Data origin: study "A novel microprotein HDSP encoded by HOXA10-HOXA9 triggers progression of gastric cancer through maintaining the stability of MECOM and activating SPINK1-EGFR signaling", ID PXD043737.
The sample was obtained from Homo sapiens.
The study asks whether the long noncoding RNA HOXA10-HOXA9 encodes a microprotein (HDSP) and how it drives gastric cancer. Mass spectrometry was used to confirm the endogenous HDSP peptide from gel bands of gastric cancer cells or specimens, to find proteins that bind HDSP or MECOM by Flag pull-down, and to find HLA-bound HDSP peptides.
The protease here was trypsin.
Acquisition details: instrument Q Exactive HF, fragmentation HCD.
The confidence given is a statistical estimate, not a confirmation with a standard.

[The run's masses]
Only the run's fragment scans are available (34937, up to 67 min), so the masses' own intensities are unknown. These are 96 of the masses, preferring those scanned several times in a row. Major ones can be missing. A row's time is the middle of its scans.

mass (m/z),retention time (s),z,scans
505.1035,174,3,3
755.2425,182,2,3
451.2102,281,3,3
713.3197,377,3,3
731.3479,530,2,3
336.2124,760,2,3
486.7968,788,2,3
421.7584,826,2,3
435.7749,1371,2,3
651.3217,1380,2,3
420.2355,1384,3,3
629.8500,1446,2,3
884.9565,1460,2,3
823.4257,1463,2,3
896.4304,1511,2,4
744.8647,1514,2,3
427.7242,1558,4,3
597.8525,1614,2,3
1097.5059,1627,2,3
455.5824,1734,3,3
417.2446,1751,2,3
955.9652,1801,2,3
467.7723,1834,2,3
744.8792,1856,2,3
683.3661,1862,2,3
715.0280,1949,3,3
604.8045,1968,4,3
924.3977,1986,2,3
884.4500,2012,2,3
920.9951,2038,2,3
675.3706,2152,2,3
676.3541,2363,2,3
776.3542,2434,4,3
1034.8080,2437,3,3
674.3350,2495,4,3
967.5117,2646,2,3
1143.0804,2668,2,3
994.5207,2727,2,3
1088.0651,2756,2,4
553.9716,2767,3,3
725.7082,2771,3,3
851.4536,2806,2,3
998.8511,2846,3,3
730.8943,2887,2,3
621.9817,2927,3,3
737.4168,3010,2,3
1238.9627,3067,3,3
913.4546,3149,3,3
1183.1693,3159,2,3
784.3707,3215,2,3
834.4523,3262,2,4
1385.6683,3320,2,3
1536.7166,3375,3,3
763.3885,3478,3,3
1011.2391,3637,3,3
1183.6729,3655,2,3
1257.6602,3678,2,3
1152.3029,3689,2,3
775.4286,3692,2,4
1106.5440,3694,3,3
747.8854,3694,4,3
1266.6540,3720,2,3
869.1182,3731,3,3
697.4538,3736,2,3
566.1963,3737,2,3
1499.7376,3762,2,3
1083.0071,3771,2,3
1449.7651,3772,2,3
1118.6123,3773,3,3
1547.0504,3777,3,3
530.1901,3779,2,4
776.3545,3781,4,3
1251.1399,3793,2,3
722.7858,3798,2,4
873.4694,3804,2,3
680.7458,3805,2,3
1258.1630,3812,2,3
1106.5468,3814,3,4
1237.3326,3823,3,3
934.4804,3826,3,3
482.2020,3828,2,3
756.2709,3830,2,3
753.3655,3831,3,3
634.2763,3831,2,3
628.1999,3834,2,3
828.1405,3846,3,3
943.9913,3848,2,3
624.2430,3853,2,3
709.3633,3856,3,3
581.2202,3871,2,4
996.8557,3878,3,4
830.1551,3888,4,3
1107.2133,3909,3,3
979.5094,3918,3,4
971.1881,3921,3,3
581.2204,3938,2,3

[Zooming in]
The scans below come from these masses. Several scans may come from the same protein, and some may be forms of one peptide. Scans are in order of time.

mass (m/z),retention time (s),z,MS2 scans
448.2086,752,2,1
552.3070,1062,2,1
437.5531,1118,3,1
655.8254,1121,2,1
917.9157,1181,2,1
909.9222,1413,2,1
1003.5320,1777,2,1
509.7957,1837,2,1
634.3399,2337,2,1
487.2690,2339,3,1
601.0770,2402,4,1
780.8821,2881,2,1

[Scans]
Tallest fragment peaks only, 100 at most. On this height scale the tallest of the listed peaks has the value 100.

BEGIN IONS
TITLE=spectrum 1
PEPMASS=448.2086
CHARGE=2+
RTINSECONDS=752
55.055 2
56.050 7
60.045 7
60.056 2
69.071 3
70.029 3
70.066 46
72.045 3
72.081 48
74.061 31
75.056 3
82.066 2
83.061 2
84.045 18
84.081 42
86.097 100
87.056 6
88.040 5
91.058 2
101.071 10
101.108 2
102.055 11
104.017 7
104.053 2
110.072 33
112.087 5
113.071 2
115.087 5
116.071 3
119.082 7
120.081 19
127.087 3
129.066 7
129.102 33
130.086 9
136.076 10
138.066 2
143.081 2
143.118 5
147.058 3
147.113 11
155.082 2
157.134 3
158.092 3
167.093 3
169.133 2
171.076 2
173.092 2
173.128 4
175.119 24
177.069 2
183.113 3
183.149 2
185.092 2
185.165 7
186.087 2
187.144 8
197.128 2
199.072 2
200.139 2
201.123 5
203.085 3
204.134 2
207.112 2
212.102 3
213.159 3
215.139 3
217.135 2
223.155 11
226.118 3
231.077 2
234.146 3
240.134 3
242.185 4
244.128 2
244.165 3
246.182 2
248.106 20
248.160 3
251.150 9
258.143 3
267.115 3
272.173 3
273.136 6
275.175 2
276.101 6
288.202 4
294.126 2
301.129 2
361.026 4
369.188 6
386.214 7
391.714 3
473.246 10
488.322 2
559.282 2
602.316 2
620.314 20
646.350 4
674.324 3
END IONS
Match: TC(+71.04)FSPNR 0.90
Protein: Eukaryotic translation initiation factor 3 subunit F (EIF3F, O00303)
Peak assignments: S immonium = 60.045, P immonium = 70.066, a1 = 74.061, N immonium = 87.056, R-NH3 immonium = 112.087, F immonium = 120.081, y1-NH3 = 158.092, y1 = 175.119, a2 = 248.106, b2 = 276.101, y3-NH3 = 369.188, y3 = 386.214, y4 = 473.246, y5 = 620.314

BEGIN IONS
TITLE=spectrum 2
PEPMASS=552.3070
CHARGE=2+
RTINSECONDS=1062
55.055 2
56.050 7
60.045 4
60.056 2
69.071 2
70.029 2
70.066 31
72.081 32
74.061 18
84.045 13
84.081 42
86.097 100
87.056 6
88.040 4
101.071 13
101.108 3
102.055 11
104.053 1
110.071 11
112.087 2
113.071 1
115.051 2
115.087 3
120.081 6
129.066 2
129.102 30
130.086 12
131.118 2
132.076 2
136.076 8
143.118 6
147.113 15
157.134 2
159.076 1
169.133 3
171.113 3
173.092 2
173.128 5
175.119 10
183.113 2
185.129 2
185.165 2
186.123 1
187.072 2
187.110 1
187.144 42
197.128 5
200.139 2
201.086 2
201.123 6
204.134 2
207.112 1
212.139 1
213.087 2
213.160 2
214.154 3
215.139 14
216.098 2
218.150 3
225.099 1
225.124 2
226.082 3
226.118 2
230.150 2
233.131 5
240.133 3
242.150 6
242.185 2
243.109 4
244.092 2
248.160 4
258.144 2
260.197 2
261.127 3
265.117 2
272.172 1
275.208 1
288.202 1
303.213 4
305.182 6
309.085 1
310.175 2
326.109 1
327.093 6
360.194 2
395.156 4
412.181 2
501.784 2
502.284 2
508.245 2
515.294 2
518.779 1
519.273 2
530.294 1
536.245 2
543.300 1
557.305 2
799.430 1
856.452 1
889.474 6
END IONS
Match: TLADRLEGTK 0.99
Protein: Ribosomal oxygenase 2 (RIOX2, Q8IUF8)
Peak assignments: a1 = 74.061, E-H2O immonium = 84.045, K-NH3 immonium = 84.081, L/I immonium = 86.097, D immonium = 88.040, K immonium = 101.108, E immonium = 102.055, R-NH3 immonium = 112.087, y1-H2O = 129.102, y1-NH3 = 130.086, y1 = 147.113, a2 = 187.144, b2-H2O = 197.128, b2 = 215.139, y2-H2O = 230.150, y2 = 248.160, y3 = 305.182, y9++ = 501.784, y9++ isotope = 502.284, precursor-H2O++ = 543.300, b5 = 557.305, b7 = 799.430, b8 = 856.452, y8 = 889.474

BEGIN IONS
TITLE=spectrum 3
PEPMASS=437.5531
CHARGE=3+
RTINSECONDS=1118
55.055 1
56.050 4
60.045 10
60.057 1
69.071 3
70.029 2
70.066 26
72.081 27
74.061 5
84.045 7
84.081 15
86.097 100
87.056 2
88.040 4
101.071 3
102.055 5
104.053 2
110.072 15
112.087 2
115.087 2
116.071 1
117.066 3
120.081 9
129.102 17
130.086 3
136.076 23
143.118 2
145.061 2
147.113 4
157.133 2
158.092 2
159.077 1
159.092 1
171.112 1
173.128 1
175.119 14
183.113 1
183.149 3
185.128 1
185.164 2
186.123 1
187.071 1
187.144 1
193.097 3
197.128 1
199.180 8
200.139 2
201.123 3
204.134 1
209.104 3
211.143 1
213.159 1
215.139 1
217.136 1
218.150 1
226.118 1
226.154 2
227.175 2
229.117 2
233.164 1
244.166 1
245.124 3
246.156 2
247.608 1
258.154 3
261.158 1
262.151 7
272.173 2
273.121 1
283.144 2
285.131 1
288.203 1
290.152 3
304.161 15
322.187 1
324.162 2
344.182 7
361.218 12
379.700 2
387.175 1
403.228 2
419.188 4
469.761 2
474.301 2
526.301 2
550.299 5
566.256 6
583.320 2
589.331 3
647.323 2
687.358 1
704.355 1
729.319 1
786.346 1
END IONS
Match: AKM(+15.99)M(+15.99)LDDIVSR 0.99
Protein: Far upstream element-binding protein 2 (KHSRP, Q92945)
Peak assignments: S immonium = 60.045, V immonium = 72.081, K-NH3 immonium = 84.081, L/I immonium = 86.097, D immonium = 88.040, M immonium = 104.053, R-NH3 immonium = 112.087, y1-NH3 = 158.092, y1 = 175.119, b2-NH3 = 183.113, b2 = 200.139, y2-NH3 = 245.124, b4++ = 247.608, y2 = 262.151, y3 = 361.218, y4 = 474.301, y5 = 589.331, y6 = 704.355

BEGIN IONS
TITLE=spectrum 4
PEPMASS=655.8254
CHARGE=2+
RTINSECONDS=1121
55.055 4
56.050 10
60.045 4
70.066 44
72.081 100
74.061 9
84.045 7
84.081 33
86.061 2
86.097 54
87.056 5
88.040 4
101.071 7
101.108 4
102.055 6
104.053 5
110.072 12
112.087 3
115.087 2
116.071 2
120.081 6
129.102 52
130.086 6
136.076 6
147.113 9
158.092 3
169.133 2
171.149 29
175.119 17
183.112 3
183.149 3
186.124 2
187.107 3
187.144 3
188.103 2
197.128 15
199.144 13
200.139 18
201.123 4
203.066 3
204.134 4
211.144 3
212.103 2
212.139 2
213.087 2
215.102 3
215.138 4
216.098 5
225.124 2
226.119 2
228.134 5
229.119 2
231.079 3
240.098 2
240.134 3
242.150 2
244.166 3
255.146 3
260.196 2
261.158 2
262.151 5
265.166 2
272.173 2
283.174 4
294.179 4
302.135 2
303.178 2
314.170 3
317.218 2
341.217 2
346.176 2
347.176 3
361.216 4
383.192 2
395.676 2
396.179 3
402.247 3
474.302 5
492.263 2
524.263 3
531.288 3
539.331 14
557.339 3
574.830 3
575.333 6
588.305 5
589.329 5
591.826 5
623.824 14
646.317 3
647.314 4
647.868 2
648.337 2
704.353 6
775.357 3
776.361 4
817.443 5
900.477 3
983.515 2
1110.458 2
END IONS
The same neutral mass as scan 3, in a different charge state and at about the same time. The peaks in common include that scan's b2, y1, y2, y3, y4, y5 and y6.
Match: AKM(+15.99)M(+15.99)LDDIVSR 0.99
Protein: Far upstream element-binding protein 2 (KHSRP, Q92945)
Peak assignments: S immonium = 60.045, V immonium = 72.081, K-NH3 immonium = 84.081, L/I immonium = 86.097, D immonium = 88.040, K immonium = 101.108, M immonium = 104.053, R-NH3 immonium = 112.087, y1-NH3 = 158.092, y1 = 175.119, b2-NH3 = 183.112, b2 = 200.139, y2 = 262.151, b3-CH4SO = 283.174, b3 = 347.176, y3 = 361.216, y4 = 474.302, y5 = 589.329, precursor-CH4SO++ = 623.824, precursor-NH3++ = 647.314, y6 = 704.353, y7 = 817.443, y8-CH4SO = 900.477

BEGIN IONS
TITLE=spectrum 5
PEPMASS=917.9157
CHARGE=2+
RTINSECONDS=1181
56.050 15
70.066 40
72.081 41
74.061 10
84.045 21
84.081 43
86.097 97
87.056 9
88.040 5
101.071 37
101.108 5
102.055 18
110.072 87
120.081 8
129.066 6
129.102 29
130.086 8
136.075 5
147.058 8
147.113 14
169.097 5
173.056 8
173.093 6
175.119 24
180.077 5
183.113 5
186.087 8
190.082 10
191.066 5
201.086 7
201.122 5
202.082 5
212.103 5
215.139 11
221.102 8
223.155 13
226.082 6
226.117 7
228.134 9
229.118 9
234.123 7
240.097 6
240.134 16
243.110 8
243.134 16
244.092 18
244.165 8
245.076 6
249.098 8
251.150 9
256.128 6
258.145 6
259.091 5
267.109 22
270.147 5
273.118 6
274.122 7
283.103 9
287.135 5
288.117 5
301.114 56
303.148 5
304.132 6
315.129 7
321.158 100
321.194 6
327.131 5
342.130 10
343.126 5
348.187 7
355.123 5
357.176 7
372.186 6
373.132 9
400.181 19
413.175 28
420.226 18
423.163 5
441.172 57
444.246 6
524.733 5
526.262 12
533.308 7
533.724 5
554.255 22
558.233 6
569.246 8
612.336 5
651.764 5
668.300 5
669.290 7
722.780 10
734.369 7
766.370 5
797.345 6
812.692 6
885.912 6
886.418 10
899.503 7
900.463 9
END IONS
Match: SSEHINEGETAM(+15.99)LVC(+71.04)K 0.99
Protein: Basigin (BSG, P35613)
Peak assignments: V immonium = 72.081, T immonium = 74.061, E-H2O immonium = 84.045, K-NH3 immonium = 84.081, L/I immonium = 86.097, N immonium = 87.056, K immonium = 101.108, E immonium = 102.055, H immonium = 110.072, y1-H2O = 129.102, y1-NH3 = 130.086, y1 = 147.113, int(NEG-H2O) = 283.103, int(GET) = 288.117, int(NEG) = 301.114, y2-H2O = 303.148, y2-NH3 = 304.132, y2 = 321.158, int(INE) = 357.176, a4 = 413.175, y3 = 420.226, b4-H2O = 423.163, b4 = 441.172, a5 = 526.262, y4 = 533.308, b10-H2O++ = 533.724, b5 = 554.255, b11-H2O++ = 569.246, b12++ = 651.764, b6 = 668.300, y13-CH4SO++ = 734.369, y13++ = 766.370, b7 = 797.345, precursor-CH4SO++ = 885.912, precursor-CH4SO++ isotope = 886.418

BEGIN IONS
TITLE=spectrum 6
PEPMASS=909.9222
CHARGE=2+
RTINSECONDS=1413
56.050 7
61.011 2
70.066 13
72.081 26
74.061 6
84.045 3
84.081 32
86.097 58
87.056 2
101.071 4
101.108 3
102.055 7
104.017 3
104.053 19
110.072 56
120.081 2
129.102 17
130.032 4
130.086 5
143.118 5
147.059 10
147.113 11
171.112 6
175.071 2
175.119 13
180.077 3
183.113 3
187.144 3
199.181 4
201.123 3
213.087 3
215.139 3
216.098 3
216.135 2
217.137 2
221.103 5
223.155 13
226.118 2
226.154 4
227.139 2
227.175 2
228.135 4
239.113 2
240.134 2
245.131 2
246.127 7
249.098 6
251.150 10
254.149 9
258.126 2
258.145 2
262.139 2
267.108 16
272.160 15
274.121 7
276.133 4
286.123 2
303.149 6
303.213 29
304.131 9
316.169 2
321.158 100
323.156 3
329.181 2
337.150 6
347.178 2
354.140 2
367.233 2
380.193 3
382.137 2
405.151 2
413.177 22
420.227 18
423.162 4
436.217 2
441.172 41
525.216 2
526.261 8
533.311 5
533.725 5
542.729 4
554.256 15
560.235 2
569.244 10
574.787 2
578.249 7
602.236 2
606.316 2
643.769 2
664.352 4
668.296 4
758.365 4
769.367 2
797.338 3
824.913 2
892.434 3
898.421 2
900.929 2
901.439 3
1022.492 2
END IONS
Relative to scan 5, the neutral mass is about 15.99 Da lighter. Recurring here: that scan's b4, b5, b6, b7, y1, y2, y3 and y4. Shifted by that mass, divided by the ion's charge: that scan's b12++ to 643.769, y13++ to 758.365.
Match: SSEHINEGETAMLVC(+71.04)K 0.99
Protein: Basigin (BSG, P35613)
Peak assignments: V immonium = 72.081, T immonium = 74.061, E-H2O immonium = 84.045, K-NH3 immonium = 84.081, L/I immonium = 86.097, N immonium = 87.056, K immonium = 101.108, E immonium = 102.055, M immonium = 104.053, H immonium = 110.072, y1-H2O = 129.102, y1-NH3 = 130.086, y1 = 147.113, b2 = 175.071, int(ML-CO) = 217.137, int(HI-CO) = 223.155, int(IN) = 228.135, int(EH-CO) = 239.113, int(ML) = 245.131, int(VC(+71.04)-CO) = 246.127, int(EH-H2O) = 249.098, int(HI) = 251.150, int(EH) = 267.108, int(VC(+71.04)) = 274.121, y2-H2O = 303.149, y2-NH3 = 304.131, int(AML) = 316.169, y2 = 321.158, int(SEH) = 354.140, int(EHI) = 380.193, a4 = 413.177, y3 = 420.227, b4-H2O = 423.162, b4 = 441.172, a5 = 526.261, y4 = 533.311, b10-H2O++ = 533.725, b10++ = 542.729, b5 = 554.256, b11-H2O++ = 569.244, b11++ = 578.249, b12++ = 643.769, y5 = 664.352, b6 = 668.296, y13++ = 758.365, b7 = 797.338, y9 = 1022.492

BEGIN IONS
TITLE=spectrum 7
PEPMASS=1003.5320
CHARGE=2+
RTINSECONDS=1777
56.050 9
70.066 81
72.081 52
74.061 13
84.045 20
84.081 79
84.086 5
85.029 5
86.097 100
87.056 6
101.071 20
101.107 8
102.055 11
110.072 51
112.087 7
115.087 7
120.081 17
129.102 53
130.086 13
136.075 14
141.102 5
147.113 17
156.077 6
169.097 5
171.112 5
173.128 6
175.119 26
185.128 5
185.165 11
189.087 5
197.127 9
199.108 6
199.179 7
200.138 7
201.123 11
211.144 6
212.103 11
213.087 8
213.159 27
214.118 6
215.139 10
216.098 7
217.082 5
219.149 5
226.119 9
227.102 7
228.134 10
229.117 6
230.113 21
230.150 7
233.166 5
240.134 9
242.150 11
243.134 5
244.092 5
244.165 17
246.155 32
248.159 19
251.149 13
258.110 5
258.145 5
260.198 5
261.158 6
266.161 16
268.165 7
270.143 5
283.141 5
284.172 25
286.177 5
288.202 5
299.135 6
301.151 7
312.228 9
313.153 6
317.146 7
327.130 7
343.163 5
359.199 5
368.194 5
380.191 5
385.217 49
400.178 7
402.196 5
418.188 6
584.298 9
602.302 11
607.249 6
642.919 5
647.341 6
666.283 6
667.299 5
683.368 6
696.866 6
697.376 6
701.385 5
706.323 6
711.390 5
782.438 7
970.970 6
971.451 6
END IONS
Match: unidentified

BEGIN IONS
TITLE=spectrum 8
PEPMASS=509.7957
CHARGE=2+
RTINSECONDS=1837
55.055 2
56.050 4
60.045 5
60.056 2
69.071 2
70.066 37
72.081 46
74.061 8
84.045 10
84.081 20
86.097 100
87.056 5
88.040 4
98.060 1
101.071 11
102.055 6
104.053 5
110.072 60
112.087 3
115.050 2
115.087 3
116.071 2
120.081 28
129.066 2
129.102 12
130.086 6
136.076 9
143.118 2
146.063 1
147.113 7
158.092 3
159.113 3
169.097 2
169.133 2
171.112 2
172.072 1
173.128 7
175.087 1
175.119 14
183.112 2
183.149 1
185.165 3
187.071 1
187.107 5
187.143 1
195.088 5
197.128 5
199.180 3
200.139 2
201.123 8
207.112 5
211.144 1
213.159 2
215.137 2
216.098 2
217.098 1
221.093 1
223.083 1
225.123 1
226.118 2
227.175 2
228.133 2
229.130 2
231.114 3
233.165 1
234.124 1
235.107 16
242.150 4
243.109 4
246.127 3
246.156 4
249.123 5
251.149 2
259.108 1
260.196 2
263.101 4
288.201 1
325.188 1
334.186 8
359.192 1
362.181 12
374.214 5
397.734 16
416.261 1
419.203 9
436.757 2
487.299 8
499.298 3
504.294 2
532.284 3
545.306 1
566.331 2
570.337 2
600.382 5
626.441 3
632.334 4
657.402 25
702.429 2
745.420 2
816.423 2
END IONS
Match: (-17.03)-QLHGLLQAR 0.99
Protein: Multiple inositol polyphosphate phosphatase 1 (MINPP1, Q9UNW1)
Peak assignments: a1 = 84.045, L/I immonium = 86.097, Q immonium = 101.071, H immonium = 110.072, R-NH3 immonium = 112.087, int(GL-CO) = 143.118, y1-NH3 = 158.092, int(GL) = 171.112, y1 = 175.119, int(HG) = 195.088, a2 = 197.128, int(LL-CO) = 199.180, b2-H2O = 207.112, b2 = 225.123, int(LL) = 227.175, y2-NH3 = 229.130, int(LQ) = 242.150, y2 = 246.156, int(LH) = 251.149, a3 = 334.186, b3 = 362.181, y3 = 374.214, y7++ = 397.734, b4 = 419.203, y4 = 487.299, a5 = 504.294, b5 = 532.284, y5 = 600.382, y6 = 657.402

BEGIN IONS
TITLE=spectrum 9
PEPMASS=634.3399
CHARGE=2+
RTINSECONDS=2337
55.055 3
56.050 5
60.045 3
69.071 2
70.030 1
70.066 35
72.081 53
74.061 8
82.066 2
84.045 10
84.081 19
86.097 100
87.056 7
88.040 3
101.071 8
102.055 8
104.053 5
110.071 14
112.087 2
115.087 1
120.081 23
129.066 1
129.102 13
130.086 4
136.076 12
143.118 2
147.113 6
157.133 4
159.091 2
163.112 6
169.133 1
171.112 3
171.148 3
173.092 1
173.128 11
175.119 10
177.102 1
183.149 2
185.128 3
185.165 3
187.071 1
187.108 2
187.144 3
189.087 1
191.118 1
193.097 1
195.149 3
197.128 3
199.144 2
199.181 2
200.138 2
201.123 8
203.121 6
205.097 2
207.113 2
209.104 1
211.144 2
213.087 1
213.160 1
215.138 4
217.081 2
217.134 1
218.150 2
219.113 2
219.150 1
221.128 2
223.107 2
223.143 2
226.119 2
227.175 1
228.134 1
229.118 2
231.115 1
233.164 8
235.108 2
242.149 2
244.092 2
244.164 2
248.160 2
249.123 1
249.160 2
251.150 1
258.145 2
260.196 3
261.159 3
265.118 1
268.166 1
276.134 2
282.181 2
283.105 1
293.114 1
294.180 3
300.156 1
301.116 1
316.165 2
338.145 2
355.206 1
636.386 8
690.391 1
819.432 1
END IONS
Match: FLSTEAISIMR 0.45
Protein: Serine/threonine-protein kinase N2 (PKN2, Q16513), if the peptide is right
Peak assignments: S immonium = 60.045, T immonium = 74.061, E-H2O immonium = 84.045, L/I immonium = 86.097, E immonium = 102.055, M immonium = 104.053, R-NH3 immonium = 112.087, F immonium = 120.081, y1 = 175.119, a2 = 233.164, b2 = 261.159, y6 = 690.391, y7 = 819.432

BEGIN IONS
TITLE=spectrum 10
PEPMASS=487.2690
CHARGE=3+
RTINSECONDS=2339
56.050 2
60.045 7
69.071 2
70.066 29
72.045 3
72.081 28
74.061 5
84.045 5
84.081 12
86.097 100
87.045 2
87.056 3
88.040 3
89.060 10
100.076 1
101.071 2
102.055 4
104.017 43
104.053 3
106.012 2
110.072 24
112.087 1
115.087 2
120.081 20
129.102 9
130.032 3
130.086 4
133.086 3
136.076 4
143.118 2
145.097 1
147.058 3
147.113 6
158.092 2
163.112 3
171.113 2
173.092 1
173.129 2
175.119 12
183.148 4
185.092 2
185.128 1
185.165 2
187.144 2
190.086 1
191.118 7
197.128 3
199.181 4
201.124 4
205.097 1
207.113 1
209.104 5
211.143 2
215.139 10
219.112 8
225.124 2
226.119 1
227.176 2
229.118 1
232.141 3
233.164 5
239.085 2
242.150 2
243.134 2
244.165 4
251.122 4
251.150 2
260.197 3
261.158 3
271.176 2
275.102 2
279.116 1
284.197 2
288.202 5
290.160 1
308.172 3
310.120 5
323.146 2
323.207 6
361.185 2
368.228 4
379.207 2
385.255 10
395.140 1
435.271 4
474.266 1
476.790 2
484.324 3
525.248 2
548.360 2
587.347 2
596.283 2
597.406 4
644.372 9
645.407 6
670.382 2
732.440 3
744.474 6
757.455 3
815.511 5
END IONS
Match: C(+71.04)YGLHAFIVPIR 0.99
Protein: Peroxisomal acyl-coenzyme A oxidase 1 (ACOX1, Q15067)
Peak assignments: P immonium = 70.066, V immonium = 72.081, L/I immonium = 86.097, H immonium = 110.072, R-NH3 immonium = 112.087, F immonium = 120.081, Y immonium = 136.076, int(GL-CO) = 143.118, a1 = 147.058, y1-NH3 = 158.092, int(GL) = 171.113, y1 = 175.119, int(PI-CO) = 183.148, int(AF-CO) = 191.118, int(VP) = 197.128, int(HA) = 209.104, int(PI) = 211.143, int(AF) = 219.112, int(FI-CO) = 233.164, int(LH) = 251.150, int(FI) = 261.158, y2-NH3 = 271.176, y2 = 288.202, int(GLH) = 308.172, a2 = 310.120, b5++ = 323.146, y3-NH3 = 368.228, int(GLHA) = 379.207, y3 = 385.255, b3 = 395.140, y8++ = 476.790, y4 = 484.324, y5 = 597.406, y6 = 744.474, y7 = 815.511

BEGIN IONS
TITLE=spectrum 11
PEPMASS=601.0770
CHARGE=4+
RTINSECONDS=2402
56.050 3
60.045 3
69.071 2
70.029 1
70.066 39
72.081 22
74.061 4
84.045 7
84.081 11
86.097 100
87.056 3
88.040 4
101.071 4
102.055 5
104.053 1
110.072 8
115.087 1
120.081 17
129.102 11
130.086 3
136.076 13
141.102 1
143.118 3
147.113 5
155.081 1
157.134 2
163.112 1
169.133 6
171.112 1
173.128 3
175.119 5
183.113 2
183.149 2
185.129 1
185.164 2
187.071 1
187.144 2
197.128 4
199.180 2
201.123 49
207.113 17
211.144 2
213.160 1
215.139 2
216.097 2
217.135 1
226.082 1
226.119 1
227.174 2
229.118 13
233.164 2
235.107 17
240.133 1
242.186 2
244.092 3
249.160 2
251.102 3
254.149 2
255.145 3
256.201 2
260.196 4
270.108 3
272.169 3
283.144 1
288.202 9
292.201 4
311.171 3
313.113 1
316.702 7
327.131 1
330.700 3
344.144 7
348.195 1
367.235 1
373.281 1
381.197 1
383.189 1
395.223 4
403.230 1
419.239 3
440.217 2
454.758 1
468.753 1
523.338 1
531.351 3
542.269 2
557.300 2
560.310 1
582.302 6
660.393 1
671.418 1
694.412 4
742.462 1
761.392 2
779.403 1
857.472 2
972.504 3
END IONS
Match: IGRPVHEFM(+15.99)LKPGDLLYFPR 0.99
Protein: Ribosomal oxygenase 2 (RIOX2, Q8IUF8)
Peak assignments: P immonium = 70.066, V immonium = 72.081, E-H2O immonium = 84.045, K-NH3 immonium = 84.081, L/I immonium = 86.097, D immonium = 88.040, E immonium = 102.055, M immonium = 104.053, H immonium = 110.072, F immonium = 120.081, Y immonium = 136.076, a2 = 143.118, int(PG) = 155.081, int(PV-CO) = 169.133, b2 = 171.112, y1 = 175.119, int(PV) = 197.128, int(LL-CO) = 199.180, int(DL-CO) = 201.123, int(LL) = 227.174, int(DL) = 229.118, int(LK) = 242.186, y2-NH3 = 255.145, int(PGD) = 270.108, y2 = 272.169, y4-NH3++ = 283.144, b6++ = 330.700, y5++ = 348.195, int(PGDL) = 383.189, b7++ = 395.223, y3 = 419.239, b8++ = 468.753, b5 = 523.338, b9++ = 542.269, y4 = 582.302, b6 = 660.393

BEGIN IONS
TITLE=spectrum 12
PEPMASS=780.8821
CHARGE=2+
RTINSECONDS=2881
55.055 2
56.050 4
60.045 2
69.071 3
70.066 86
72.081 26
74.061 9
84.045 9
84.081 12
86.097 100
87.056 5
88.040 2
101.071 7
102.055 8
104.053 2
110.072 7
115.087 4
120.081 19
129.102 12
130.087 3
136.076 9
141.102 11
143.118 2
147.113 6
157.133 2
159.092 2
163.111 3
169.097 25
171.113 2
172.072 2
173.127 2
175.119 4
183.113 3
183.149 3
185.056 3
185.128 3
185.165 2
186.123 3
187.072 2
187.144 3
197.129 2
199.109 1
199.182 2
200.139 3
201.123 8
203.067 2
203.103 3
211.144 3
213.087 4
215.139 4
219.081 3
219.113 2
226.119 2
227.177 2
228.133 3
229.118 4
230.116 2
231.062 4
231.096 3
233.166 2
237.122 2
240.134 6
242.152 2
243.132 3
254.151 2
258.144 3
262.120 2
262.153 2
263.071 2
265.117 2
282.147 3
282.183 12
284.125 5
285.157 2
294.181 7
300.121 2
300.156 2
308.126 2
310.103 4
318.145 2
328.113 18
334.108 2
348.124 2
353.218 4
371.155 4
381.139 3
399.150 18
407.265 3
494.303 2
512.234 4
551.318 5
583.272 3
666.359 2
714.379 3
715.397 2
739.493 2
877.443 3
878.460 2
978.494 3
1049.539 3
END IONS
Match: DDPALATYYGSLFK 0.99
Protein: Ribosomal oxygenase 2 (RIOX2, Q8IUF8)
Peak assignments: S immonium = 60.045, P immonium = 70.066, T immonium = 74.061, K-NH3 immonium = 84.081, L/I immonium = 86.097, a1 = 88.040, F immonium = 120.081, y1-H2O = 129.102, y1-NH3 = 130.087, Y immonium = 136.076, int(PA-CO) = 141.102, y1 = 147.113, int(AL-CO) = 157.133, int(PA) = 169.097, int(SL-CO) = 173.127, int(SL-H2O) = 183.113, int(AL) = 185.128, int(SL) = 201.123, a2 = 203.067, int(DP) = 213.087, b2 = 231.062, int(TY-CO) = 237.122, int(GSL-H2O) = 240.134, int(GSL) = 258.144, int(TY) = 265.117, int(PAL) = 282.183, int(DPA) = 284.125, y2 = 294.181, a3 = 300.121, int(YGS) = 308.126, b3-H2O = 310.103, b3 = 328.113, int(PALA) = 353.218, a4 = 371.155, b4-H2O = 381.139, b4 = 399.150, y3 = 407.265, b5 = 512.234, y5 = 551.318, b6 = 583.272, y6 = 714.379, y7 = 877.443, y8 = 978.494, y9 = 1049.539

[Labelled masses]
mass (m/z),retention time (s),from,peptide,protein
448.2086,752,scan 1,TC(+71.04)FSPNR,EIF3F
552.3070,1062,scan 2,TLADRLEGTK,RIOX2
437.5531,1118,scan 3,AKM(+15.99)M(+15.99)LDDIVSR,KHSRP
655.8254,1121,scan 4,AKM(+15.99)M(+15.99)LDDIVSR,KHSRP
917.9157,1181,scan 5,SSEHINEGETAM(+15.99)LVC(+71.04)K,BSG
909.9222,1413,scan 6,SSEHINEGETAMLVC(+71.04)K,BSG
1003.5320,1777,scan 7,not assigned,-
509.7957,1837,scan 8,(-17.03)-QLHGLLQAR,MINPP1
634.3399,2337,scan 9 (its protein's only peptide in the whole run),FLSTEAISIMR (only a guess),"PKN2, if the peptide is right (rests on one peptide)"
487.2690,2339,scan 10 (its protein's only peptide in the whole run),C(+71.04)YGLHAFIVPIR,ACOX1 (rests on one peptide)
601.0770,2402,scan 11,IGRPVHEFM(+15.99)LKPGDLLYFPR,RIOX2
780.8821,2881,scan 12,DDPALATYYGSLFK,RIOX2

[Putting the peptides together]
- Scans 2, 11 and 12: 3 peptides of Ribosomal oxygenase 2 (RIOX2, Q8IUF8). These scans cover residues 69-82, 217-236 and 314-323 of its 465 residues.